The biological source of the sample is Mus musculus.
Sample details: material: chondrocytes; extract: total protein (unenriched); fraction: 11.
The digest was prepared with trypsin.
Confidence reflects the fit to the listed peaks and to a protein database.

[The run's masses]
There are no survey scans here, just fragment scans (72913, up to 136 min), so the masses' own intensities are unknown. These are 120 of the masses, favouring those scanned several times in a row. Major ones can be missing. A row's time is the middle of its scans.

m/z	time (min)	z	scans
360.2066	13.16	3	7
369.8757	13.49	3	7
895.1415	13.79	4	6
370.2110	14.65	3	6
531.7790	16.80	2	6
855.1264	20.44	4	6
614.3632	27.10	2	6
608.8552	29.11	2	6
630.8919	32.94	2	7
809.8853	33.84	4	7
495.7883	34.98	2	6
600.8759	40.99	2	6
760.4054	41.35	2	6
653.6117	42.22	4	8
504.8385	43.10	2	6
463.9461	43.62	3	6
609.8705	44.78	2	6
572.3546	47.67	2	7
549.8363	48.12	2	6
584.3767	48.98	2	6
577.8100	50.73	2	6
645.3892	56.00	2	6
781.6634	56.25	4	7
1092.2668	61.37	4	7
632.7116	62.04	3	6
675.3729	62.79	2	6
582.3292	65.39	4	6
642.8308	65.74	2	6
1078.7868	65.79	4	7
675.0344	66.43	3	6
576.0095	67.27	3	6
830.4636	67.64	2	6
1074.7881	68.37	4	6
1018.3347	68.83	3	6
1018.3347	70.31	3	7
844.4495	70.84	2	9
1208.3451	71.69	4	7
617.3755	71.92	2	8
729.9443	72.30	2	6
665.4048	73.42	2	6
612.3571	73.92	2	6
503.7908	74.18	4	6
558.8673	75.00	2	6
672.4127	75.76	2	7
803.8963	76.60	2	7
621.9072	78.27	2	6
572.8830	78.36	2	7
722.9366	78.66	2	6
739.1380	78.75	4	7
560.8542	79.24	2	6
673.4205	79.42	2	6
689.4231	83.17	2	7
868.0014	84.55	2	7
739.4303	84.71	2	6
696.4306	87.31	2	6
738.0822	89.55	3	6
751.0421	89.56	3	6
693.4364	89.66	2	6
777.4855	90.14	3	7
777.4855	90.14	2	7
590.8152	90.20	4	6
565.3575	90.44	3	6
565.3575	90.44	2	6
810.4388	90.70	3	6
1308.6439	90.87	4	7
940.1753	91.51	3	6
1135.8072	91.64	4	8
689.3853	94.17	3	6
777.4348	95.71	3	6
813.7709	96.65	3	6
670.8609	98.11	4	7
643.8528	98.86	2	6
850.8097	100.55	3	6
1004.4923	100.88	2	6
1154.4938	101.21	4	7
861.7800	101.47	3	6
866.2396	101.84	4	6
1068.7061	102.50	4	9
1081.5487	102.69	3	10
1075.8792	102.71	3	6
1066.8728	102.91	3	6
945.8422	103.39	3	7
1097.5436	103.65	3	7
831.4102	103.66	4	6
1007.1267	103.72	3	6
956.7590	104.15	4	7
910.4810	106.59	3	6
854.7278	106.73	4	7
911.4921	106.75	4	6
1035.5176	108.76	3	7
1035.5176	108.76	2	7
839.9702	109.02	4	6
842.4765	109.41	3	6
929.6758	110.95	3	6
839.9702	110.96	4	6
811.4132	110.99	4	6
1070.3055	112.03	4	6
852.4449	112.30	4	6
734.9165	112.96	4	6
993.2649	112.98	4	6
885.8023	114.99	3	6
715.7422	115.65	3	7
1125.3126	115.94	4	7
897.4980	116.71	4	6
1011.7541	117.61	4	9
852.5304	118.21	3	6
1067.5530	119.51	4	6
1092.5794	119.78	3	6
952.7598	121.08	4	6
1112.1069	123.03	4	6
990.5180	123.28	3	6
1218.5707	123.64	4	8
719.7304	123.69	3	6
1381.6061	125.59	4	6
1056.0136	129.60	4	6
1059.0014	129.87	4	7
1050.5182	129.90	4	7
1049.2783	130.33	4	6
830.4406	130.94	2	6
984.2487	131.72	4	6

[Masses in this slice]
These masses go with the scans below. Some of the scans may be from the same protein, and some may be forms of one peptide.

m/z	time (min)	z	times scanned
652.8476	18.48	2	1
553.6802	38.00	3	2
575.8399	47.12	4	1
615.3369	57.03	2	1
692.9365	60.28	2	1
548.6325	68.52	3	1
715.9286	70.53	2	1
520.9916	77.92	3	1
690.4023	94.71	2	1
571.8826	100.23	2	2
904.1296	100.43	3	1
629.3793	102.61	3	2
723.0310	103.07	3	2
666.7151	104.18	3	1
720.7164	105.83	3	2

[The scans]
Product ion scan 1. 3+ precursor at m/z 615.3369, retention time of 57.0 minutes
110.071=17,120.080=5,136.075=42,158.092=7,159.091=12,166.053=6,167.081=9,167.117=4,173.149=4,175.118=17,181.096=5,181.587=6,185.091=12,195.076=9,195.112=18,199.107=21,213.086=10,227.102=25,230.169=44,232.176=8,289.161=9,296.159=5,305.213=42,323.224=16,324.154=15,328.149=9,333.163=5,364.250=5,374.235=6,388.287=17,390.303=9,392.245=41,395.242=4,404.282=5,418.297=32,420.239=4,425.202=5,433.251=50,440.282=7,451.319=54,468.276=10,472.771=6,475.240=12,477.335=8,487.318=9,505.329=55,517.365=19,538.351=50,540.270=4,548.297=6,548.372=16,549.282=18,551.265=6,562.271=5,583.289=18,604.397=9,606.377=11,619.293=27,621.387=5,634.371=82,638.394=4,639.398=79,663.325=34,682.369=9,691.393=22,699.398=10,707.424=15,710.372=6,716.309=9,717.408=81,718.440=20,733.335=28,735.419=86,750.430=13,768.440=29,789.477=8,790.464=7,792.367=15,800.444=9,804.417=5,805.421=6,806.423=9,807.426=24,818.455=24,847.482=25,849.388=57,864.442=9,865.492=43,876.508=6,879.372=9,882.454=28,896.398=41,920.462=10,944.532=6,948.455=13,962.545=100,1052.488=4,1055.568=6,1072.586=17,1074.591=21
Proposed sequence: (tmtpro)-SLETM(ox)PPETSK(tmtpro)
Match confidence: very high, 99%
Source protein: Protein SON (Son, Q9QX47)
Interpreted peaks:
962.545  y6
735.419  b4
634.371  b3
717.408  b4-H2O
639.398  y3
505.329  b2
451.319  y1
433.251  y5²⁺
538.351  y2
865.492  y5
305.213  whole tag
392.245  b1
768.440  y4
882.454  b5
847.482  y5-H2O
227.102  internal PE
818.455  b5-CH4SO
199.107  internal PE-CO
195.112  internal PP
324.154  internal PPE
707.424  a4
750.430  y4-H2O
606.377  a3
487.318  b2-H2O
864.442  b5-H2O
328.149  internal PET
477.335  a2
944.532  y6-H2O
472.771  y6-H2O²⁺
621.387  y3-H2O
425.202  internal PPET
364.250  a1
167.117  internal PP-CO

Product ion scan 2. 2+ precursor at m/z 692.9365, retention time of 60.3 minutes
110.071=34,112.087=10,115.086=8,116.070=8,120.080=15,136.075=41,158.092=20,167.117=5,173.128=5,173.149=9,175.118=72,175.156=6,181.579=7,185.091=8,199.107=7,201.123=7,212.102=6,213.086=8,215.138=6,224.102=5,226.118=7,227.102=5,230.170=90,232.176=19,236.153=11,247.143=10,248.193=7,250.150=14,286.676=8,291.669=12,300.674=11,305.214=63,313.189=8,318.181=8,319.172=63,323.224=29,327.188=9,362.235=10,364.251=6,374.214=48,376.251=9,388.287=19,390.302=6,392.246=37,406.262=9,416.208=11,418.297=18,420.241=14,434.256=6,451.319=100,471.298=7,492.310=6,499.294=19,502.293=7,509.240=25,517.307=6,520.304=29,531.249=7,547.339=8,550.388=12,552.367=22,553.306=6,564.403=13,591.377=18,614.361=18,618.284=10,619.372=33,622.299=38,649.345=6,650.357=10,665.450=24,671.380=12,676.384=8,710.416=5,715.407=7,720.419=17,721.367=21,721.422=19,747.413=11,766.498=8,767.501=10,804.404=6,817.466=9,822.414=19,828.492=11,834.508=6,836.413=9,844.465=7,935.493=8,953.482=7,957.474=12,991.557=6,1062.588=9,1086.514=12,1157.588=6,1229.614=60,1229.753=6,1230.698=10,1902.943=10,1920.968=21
Proposed sequence: (tmtpro)-SQVTLTK(tmtpro)
Match confidence: very high, 99%
Source protein: Protein SON (Son, Q9QX47)
Interpreted peaks:
451.319  y1
305.214  whole tag
392.246  b1
619.372  b3
520.304  b2
665.450  y3
552.367  y2
591.377  a3
720.419  b4
766.498  y4
502.293  b2-H2O
364.251  a1
492.310  a2

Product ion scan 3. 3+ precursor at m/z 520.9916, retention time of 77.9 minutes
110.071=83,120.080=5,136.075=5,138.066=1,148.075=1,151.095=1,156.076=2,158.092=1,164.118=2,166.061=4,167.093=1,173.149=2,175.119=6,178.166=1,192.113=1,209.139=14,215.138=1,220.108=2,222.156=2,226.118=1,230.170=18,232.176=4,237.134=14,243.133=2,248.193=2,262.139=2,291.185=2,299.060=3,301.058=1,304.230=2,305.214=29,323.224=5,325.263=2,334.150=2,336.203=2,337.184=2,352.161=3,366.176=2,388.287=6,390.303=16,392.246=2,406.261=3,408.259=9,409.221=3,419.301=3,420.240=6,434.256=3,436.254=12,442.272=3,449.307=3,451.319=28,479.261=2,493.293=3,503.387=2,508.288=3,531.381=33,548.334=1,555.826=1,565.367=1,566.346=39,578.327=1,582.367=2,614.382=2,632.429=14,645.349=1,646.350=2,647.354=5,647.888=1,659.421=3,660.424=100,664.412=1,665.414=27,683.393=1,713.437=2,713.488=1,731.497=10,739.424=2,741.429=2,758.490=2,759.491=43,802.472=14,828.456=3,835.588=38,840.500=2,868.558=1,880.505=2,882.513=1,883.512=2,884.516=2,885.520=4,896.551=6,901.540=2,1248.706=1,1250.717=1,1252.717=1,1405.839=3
Proposed sequence: (tmtpro)-ILEVHVDK(tmtpro)
Match confidence: very high, 99%
Source protein: DnaJ homolog subfamily A member 2 (Dnaja2, Q9QYJ0)
Interpreted peaks:
660.424  b3
110.071  imm(H)
759.491  b4
566.346  y2
531.381  b2
305.214  whole tag
451.319  y1
665.414  y3
390.303  a1
237.134  internal VH
209.139  internal VH-CO
802.472  y4
632.429  a3
731.497  a4
896.551  b5
352.161  internal HVD
442.272  y5-H2O²⁺
884.516  y5-NH3
243.133  internal LE
336.203  internal VHV
366.176  internal EVH
479.261  internal LEVH
503.387  a2
901.540  y5
215.138  internal LE-CO
548.334  y2-H2O
868.558  a5
555.826  b7²⁺

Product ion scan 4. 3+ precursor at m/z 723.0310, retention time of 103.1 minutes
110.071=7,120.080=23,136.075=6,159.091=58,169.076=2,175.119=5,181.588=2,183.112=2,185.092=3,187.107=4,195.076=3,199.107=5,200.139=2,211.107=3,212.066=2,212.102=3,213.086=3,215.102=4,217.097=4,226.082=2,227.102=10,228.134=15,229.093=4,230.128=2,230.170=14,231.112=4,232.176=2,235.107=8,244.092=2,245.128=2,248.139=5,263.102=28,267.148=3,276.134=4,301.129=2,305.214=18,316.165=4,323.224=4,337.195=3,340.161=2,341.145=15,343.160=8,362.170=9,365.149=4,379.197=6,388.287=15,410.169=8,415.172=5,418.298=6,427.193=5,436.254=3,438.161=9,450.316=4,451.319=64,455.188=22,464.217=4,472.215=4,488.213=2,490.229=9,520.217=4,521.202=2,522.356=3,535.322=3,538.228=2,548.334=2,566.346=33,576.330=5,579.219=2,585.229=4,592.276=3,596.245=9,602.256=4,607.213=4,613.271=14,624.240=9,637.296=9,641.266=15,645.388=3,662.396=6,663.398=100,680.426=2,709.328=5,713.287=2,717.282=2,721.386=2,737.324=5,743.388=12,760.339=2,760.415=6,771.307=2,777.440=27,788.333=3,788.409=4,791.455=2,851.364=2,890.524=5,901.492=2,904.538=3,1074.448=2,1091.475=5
Proposed sequence: FDVQFPENNWINPDK(tmtpro)
Match confidence: very high, 99%
Source protein: DnaJ homolog subfamily A member 2 (Dnaja2, Q9QYJ0)
Interpreted peaks:
663.398  y3
451.319  y1
159.091  imm(W)
566.346  y2
263.102  b2
777.440  y4
120.080  imm(F)
455.188  internal PENN
305.214  whole tag
341.145  internal PEN
641.266  internal PENNW
228.134  internal VQ
227.102  internal PE
637.296  b5
490.229  b4
362.170  b3
235.107  a2
343.160  internal DVQ
760.415  y4-NH3
415.172  internal NNW
890.524  y5
199.107  internal PE-CO
1091.475  b9
248.139  internal QF-CO
187.107  internal DV-CO
276.134  internal QF
472.215  b4-H2O
229.093  internal NN
215.102  internal DV
185.092  internal PD-CO
645.388  y3-H2O
213.086  internal PD
212.102  internal NP
301.129  internal NW
488.213  internal FPEN
1074.448  b9-NH3
245.128  internal FP
548.334  y2-H2O
226.082  internal EN-H2O
200.139  internal VQ-CO
244.092  internal EN

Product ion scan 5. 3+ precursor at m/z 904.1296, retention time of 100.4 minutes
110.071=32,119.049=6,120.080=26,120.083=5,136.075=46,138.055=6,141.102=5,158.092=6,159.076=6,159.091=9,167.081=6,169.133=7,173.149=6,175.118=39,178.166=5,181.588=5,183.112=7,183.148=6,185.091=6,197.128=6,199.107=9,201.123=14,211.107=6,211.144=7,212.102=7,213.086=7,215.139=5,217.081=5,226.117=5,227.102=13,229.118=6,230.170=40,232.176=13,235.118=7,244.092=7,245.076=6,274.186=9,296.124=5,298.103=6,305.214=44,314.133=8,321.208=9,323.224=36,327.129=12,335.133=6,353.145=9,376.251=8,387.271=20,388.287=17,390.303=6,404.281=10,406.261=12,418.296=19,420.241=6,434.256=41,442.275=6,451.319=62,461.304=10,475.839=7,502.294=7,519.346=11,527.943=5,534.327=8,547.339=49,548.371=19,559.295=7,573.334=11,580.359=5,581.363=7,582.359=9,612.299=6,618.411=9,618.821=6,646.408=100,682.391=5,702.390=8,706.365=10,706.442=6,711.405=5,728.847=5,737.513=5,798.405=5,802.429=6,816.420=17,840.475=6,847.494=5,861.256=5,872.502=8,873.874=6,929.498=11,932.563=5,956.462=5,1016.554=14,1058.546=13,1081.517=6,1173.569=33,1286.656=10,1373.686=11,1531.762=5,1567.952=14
Proposed sequence: (tmtpro)-EIVPESGYSASIDEINEADLVR
Match confidence: very high, 99%
Source protein: Protein SON (Son, Q9QX47)
Interpreted peaks:
646.408  b3
547.339  b2
136.075  imm(Y)
305.214  whole tag
434.256  b1
175.118  y1
1173.569  y10
387.271  y3
816.420  y7
1016.554  b7
1058.546  y9
406.261  a1
1373.686  y12
519.346  a2
573.334  y5
929.498  y8
1286.656  y11
618.411  a3
274.186  y2
314.133  internal PES
872.502  b5
502.294  y4
158.092  y1-NH3
1531.762  y14
798.405  y7-H2O
296.124  internal PES-H2O

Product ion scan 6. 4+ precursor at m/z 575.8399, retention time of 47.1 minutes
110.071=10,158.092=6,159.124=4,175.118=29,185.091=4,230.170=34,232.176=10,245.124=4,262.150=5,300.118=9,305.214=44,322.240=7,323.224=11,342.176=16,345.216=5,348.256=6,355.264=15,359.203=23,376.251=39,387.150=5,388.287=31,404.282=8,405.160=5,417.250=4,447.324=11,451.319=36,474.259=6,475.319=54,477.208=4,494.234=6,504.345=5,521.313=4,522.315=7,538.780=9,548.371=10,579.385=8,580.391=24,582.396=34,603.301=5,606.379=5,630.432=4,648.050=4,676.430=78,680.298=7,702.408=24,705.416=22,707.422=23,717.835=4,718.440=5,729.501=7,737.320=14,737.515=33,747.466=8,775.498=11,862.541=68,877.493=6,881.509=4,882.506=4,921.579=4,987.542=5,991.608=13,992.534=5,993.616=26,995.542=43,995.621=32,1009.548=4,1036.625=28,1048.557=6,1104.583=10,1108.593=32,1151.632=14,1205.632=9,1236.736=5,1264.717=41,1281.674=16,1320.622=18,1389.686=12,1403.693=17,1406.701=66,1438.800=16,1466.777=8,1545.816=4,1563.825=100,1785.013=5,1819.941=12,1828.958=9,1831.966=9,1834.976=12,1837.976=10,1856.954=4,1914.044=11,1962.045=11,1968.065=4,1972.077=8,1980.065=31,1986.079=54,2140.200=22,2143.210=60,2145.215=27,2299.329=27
Proposed sequence: (tmtpro)-K(tmtpro)PSDISSDAK(tmtpro)PSR
Match confidence: very high, 99%
Source protein: Papillary Renal Cell carcinoma (Translocation-associated) (Prcc, Q9EQC8)
Interpreted peaks:
1563.825  y12
862.541  y5
305.214  whole tag
1264.717  y9
737.515  b1
175.118  y1
1036.625  b4
359.203  y3
1438.800  b8
342.176  y3-NH3
1151.632  y8
300.118  internal PSD
1466.777  y11
158.092  y1-NH3
262.150  y2
1236.736  b6
1545.816  y12-H2O
245.124  y2-NH3
648.050  b10³⁺

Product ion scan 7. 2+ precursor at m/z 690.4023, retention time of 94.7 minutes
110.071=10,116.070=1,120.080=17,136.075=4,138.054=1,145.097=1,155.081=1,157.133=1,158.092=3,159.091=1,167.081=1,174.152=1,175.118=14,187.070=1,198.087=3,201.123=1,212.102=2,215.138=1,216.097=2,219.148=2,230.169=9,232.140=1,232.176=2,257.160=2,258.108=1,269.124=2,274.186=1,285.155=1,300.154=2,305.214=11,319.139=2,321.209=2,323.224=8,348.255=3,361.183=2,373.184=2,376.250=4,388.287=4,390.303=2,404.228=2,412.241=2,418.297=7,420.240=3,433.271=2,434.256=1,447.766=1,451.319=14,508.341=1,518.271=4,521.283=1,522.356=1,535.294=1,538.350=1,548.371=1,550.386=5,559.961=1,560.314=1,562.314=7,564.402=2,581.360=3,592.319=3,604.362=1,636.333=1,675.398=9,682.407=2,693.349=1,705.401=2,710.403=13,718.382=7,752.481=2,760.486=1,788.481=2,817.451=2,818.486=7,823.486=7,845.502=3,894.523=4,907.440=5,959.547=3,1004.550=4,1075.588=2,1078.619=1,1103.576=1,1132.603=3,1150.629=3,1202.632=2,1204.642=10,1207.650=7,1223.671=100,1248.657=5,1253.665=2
Proposed sequence: (tmtpro)-AGELIGNFVR
Match confidence: very high, 99%
Source protein: Phosducin-like protein (Pdcl, Q9DBX2)
Interpreted peaks:
120.080  imm(F)
175.118  y1
305.214  whole tag
675.398  b4
562.314  b3
818.486  y7
376.250  b1
518.271  y4-NH3
1004.550  y9
158.092  y1-NH3
845.502  b6
959.547  b7
592.319  y5
348.255  a1
300.154  internal GEL
361.183  internal NFV
433.271  b2
788.481  b5
319.139  internal GNF
705.401  y6
257.160  y2-NH3
404.228  y3-NH3
274.186  y2
285.155  internal IGN
535.294  y4
760.486  a5

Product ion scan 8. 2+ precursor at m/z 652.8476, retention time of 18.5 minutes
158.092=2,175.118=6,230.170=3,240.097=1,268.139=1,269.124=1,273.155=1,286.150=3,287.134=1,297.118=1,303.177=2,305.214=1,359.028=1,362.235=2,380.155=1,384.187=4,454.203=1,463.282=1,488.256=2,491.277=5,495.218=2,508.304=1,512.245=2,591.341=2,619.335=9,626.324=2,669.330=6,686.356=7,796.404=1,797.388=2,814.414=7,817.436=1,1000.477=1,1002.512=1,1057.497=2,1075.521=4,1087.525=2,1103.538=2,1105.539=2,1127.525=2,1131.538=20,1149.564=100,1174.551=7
Proposed sequence: (tmtpro)-GEQPTGQQR
Match confidence: very high, 99%
Source protein: Papillary Renal Cell carcinoma (Translocation-associated) (Prcc, Q9EQC8)
Interpreted peaks:
619.335  b3
686.356  y6
814.414  y7
175.118  y1
669.330  y6-NH3
491.277  b2
384.187  internal QPTG
286.150  y2-NH3
512.245  internal PTGQQ
797.388  y7-NH3
488.256  y4
591.341  a3
158.092  y1-NH3
303.177  y2
362.235  b1
463.282  a2
817.436  b5
269.124  internal TGQ-H2O
287.134  internal TGQ
1002.512  b7
305.214  whole tag
796.404  y7-H2O

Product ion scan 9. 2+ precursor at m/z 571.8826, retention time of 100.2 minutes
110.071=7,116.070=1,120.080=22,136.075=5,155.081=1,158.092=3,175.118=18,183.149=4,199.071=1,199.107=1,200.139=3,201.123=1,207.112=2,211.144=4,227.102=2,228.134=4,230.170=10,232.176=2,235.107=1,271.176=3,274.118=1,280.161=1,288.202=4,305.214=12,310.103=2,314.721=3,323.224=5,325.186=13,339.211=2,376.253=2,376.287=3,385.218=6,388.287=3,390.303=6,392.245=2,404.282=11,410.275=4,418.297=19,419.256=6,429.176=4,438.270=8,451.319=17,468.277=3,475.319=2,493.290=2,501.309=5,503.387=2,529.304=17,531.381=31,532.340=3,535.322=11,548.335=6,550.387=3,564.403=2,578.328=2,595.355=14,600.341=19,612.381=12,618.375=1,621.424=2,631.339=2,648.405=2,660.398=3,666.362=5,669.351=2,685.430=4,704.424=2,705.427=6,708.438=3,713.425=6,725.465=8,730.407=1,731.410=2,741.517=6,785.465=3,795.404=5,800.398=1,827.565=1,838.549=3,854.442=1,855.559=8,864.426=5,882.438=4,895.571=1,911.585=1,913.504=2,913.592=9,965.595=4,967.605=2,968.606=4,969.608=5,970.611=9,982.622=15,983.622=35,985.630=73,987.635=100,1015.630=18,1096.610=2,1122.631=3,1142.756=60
Proposed sequence: (tmtpro)-LLPLNIR
Match confidence: high, 90%
Source protein: E3 ubiquitin-protein ligase RBBP6 (Rbbp6, P97868)
Interpreted peaks:
1142.756  parent
531.381  b2
418.297  b1
175.118  y1
595.355  y5-NH3
305.214  whole tag
612.381  y5
855.559  b5
725.465  y6
385.218  y3-NH3
741.517  b4
390.303  a1
288.202  y2
708.438  y6-NH3
271.176  y2-NH3
158.092  y1-NH3
503.387  a2
827.565  a5

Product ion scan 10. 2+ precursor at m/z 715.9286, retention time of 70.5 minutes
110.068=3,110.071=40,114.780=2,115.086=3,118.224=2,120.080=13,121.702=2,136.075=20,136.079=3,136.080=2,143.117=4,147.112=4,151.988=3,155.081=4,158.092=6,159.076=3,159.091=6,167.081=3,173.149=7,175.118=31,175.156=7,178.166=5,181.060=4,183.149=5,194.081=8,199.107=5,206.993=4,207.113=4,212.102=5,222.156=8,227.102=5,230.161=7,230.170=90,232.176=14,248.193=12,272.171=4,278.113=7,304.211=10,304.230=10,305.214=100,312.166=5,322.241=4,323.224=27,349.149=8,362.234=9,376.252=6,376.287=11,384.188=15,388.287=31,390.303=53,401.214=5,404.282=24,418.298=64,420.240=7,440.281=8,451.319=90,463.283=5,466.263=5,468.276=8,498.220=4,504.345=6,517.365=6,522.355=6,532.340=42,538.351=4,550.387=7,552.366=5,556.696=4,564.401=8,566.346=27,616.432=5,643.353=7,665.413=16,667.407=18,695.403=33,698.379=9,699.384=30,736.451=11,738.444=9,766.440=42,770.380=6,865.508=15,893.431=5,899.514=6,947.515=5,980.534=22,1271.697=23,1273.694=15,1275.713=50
Proposed sequence: (tmtpro)-LNYAVDK(tmtpro)
Match confidence: very high, 99%
Source protein: ESF1 homolog (Esf1, Q3V1V3)
Interpreted peaks:
305.214  whole tag
451.319  y1
418.298  b1
390.303  a1
532.340  b2
766.440  b4
695.403  b3
566.346  y2
980.534  b6
136.075  imm(Y)
667.407  a3
665.413  y3
865.508  b5
736.451  y4
738.444  a4
349.149  internal NYA
504.345  a2
899.514  y5

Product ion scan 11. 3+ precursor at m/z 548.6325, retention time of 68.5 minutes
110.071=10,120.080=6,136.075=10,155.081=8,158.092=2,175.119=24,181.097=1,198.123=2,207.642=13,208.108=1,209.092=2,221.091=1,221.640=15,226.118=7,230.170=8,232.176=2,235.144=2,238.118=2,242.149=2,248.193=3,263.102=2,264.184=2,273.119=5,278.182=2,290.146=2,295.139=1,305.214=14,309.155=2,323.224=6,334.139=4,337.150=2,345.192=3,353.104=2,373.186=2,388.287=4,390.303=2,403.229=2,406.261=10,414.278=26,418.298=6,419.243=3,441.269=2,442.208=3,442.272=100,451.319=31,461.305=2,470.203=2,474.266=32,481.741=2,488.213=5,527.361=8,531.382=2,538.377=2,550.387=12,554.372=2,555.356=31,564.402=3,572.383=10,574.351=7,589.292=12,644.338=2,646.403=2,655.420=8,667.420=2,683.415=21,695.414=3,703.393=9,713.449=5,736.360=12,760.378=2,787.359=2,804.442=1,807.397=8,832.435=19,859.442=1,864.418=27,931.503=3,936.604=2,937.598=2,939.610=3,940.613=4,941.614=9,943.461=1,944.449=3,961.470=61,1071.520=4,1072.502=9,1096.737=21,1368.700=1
Proposed sequence: (tmtpro)-HIQPGAFDALDR
Match confidence: very high, 99%
Source protein: Vasorin (Vasn, Q9CZT5)
Interpreted peaks:
442.272  b1
961.470  y9
474.266  y4
555.356  b2
864.418  y8
414.278  a1
175.119  y1
683.415  b3
221.640  b1²⁺
305.214  whole tag
736.360  y6
589.292  y5
110.071  imm(H)
1072.502  y10-NH3
807.397  y7
155.081  internal PG
655.420  a3
527.361  a2
226.118  internal QP
120.080  imm(F)
273.119  y2-NH3
488.213  internal PGAFD
334.139  internal AFD
1071.520  y10-H2O
419.243  b5²⁺
944.449  y9-NH3
290.146  y2
158.092  y1-NH3
263.102  internal FD
278.182  b2²⁺
403.229  y3
198.123  internal QP-CO
373.186  internal PGAF
242.149  internal IQ
943.461  y9-H2O

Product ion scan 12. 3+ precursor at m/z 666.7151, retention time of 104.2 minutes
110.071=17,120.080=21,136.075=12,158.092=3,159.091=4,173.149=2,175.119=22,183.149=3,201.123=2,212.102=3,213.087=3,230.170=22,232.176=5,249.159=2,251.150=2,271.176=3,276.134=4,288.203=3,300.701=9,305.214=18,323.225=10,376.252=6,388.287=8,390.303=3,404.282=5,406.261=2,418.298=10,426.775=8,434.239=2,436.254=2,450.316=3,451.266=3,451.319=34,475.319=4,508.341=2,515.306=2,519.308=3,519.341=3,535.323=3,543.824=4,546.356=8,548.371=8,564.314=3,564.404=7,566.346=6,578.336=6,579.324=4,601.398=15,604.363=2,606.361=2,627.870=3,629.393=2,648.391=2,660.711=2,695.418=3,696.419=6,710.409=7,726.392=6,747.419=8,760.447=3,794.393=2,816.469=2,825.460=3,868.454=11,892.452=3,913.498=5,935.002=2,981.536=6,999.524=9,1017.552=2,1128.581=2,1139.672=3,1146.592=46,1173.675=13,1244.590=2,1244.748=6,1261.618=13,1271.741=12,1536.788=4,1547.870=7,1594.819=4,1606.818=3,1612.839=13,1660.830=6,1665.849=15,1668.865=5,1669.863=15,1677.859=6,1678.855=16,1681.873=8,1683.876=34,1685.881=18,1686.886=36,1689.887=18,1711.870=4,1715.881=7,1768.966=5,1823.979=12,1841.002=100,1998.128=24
Proposed sequence: (tmtpro)-K(tmtpro)DFSSVFQYLR
Match confidence: very high, 99%
Source protein: 3-hydroxyisobutyrate dehydrogenase, mitochondrial (Hibadh, Q99L13)
Interpreted peaks:
1146.592  y9
1998.128  parent
175.119  y1
120.080  imm(F)
305.214  whole tag
1173.675  b5
1261.618  y10
136.075  imm(Y)
999.524  y8
426.775  b2²⁺
1547.870  b8
710.409  b7²⁺
726.392  y5
578.336  b5-H2O²⁺
579.324  y4
543.824  b4²⁺
158.092  y1-NH3
451.266  y3
271.176  y2-NH3
825.460  y6
627.870  b6-H2O²⁺
288.203  y2
660.711  parent-H2O³⁺
1244.590  y10-NH3
1128.581  y9-H2O
434.239  y3-NH3

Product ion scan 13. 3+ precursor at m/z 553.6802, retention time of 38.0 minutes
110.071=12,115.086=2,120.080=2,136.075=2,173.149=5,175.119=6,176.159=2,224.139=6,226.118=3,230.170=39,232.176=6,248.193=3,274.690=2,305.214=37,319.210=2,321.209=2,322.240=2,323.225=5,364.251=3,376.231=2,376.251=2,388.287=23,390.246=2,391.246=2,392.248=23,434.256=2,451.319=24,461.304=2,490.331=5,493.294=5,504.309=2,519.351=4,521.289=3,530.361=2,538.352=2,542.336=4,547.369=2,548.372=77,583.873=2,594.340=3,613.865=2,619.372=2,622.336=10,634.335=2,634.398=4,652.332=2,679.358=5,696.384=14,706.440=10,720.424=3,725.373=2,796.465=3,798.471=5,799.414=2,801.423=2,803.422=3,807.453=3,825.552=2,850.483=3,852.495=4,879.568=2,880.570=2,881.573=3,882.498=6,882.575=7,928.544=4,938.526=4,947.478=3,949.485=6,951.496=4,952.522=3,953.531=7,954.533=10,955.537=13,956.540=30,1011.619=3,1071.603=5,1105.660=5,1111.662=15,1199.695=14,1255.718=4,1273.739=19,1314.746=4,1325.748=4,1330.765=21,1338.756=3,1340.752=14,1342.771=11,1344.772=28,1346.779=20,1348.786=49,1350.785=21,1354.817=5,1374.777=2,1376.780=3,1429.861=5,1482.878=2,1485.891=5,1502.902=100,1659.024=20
Proposed sequence: (tmtpro)-SEK(tmtpro)PASK(tmtpro)
Match confidence: low, 60%
Alternative assignments: something else (low, 40%)
Source protein: E3 ubiquitin-protein ligase RBBP6 (Rbbp6, P97868), if the peptide is right
Interpreted peaks:
305.214  whole tag
451.319  y1
392.248  b1
1659.024  parent
706.440  y4
493.294  a2
634.398  y6²⁺
364.251  a1
521.289  b2
538.352  y2

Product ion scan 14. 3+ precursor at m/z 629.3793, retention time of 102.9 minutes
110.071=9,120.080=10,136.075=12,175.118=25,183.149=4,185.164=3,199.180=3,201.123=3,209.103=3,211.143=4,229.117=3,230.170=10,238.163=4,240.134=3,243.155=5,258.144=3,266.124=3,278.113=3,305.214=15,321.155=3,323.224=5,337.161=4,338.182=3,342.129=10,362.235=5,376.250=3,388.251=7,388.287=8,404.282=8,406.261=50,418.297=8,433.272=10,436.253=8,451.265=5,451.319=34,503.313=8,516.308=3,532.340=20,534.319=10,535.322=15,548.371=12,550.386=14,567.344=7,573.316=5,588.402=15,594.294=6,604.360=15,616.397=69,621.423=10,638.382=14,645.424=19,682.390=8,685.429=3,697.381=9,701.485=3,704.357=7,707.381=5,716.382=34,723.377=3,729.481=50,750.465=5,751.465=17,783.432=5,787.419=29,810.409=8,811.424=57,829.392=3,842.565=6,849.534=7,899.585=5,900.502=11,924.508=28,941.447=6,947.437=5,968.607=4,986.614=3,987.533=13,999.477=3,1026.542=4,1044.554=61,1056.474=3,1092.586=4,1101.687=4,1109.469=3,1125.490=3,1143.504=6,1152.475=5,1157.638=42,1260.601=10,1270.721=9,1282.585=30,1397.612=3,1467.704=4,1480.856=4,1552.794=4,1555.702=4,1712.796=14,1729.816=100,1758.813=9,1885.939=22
Proposed sequence: (tmtpro)-TPILLGSLAHQIYR
Match confidence: very high, 99%
Source protein: 3-hydroxyisobutyrate dehydrogenase, mitochondrial (Hibadh, Q99L13)
Interpreted peaks:
616.397  b3
1044.554  y9
406.261  b1
729.481  b4
1157.638  y10
716.382  y5
787.419  y6
175.118  y1
588.402  a3
305.214  whole tag
987.533  y8
136.075  imm(Y)
900.502  y7
110.071  imm(H)
1270.721  y11
503.313  b2
842.565  b5
899.585  b6
451.265  y3
337.161  internal AHQ
1026.542  y9-H2O
1480.856  y13
968.607  b7-H2O
701.485  a4
240.134  internal LGS-H2O
338.182  y2
986.614  b7
321.155  y2-NH3
258.144  internal LGS

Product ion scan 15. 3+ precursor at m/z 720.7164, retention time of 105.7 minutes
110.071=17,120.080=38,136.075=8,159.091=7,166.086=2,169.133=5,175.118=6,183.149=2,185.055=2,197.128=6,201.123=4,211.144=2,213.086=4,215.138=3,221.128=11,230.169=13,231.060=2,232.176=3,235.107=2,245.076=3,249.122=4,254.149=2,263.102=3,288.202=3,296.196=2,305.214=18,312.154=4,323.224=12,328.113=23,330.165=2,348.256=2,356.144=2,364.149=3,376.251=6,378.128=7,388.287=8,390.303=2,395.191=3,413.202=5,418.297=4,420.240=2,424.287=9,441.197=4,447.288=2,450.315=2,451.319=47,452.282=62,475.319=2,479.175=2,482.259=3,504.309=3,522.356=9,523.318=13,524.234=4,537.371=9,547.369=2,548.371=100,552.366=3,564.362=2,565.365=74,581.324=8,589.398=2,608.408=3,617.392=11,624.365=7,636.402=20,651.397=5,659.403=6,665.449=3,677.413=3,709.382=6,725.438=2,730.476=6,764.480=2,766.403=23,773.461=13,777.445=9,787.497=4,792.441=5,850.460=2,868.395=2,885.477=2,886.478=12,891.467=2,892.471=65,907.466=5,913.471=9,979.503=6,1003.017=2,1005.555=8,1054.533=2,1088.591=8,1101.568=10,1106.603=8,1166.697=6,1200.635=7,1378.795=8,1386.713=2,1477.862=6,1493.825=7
Proposed sequence: (tmtpro)-FIPDDITFDDEPK(tmtpro)
Match confidence: very high, 99%
Source protein: ESF1 homolog (Esf1, Q3V1V3)
Interpreted peaks:
548.371  y2
565.365  b2
892.471  b5
452.282  b1
451.319  y1
120.080  imm(F)
328.113  internal PDD
305.214  whole tag
221.128  internal TF-CO
424.287  a1
777.445  b4
537.371  a2
1106.603  b7
1005.555  b6
1088.591  b7-H2O
378.128  internal FDD
197.128  internal IT-H2O
659.403  y3-H2O
907.466  y5
792.441  y4
249.122  internal TF
213.086  internal PD
312.154  internal DIT-H2O
441.197  internal IPDD
245.076  internal DE
677.413  y3
263.102  internal FD
364.149  internal TFD
215.138  internal IT
1054.533  y6
231.060  internal DD
211.144  internal IP
479.175  internal TFDD
235.107  internal FD-CO
330.165  internal DIT
183.149  internal IP-CO
Probable co-eluting peptide: (tmtpro)-AFIHWVSQPLVC(cam)EIR (3+), giving y1 175.118, y2 288.202, b2 523.318, b3 636.402, b4 773.461, y7 886.478, y9 1101.568, y10 1200.635, y11 1386.713

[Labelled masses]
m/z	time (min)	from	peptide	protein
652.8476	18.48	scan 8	(tmtpro)-GEQPTGQQR	Prcc
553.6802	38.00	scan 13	(tmtpro)-SEK(tmtpro)PASK(tmtpro) (uncertain)	Rbbp6, if the peptide is right
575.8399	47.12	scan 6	(tmtpro)-K(tmtpro)PSDISSDAK(tmtpro)PSR	Prcc
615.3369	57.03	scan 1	(tmtpro)-SLETM(ox)PPETSK(tmtpro)	Son
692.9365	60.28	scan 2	(tmtpro)-SQVTLTK(tmtpro)	Son
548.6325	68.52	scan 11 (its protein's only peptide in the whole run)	(tmtpro)-HIQPGAFDALDR	Vasn (rests on one peptide)
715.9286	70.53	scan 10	(tmtpro)-LNYAVDK(tmtpro)	Esf1
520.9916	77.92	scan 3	(tmtpro)-ILEVHVDK(tmtpro)	Dnaja2
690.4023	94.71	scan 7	(tmtpro)-AGELIGNFVR	Pdcl
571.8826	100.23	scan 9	(tmtpro)-LLPLNIR	Rbbp6
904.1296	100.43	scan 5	(tmtpro)-EIVPESGYSASIDEINEADLVR	Son
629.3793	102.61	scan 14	(tmtpro)-TPILLGSLAHQIYR	Hibadh
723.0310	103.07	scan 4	FDVQFPENNWINPDK(tmtpro)	Dnaja2
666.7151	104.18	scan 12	(tmtpro)-K(tmtpro)DFSSVFQYLR	Hibadh
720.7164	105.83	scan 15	(tmtpro)-FIPDDITFDDEPK(tmtpro)	Esf1

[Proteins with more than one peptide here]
- Scans 1, 2 and 5: 3 peptides of Protein SON (Son, Q9QX47). These scans cover residues 274-284, 1739-1760 and 2185-2191 of its 2444 residues.
- Scans 3 and 4: 2 peptides of DnaJ homolog subfamily A member 2 (Dnaja2, Q9QYJ0). These scans cover residues 216-223 and 333-347 of its 412 residues.
- Scans 6 and 8: 2 peptides of Papillary Renal Cell carcinoma (Translocation-associated) (Prcc, Q9EQC8). These scans cover residues 207-219 and 444-452 of its 491 residues.
- Scans 10 and 15: 2 peptides of ESF1 homolog (Esf1, Q3V1V3). These scans cover residues 49-55 and 463-475 of its 845 residues.
- Scans 12 and 14: 2 peptides of 3-hydroxyisobutyrate dehydrogenase, mitochondrial (Hibadh, Q99L13). These scans cover residues 297-310 and 320-330 of its 335 residues.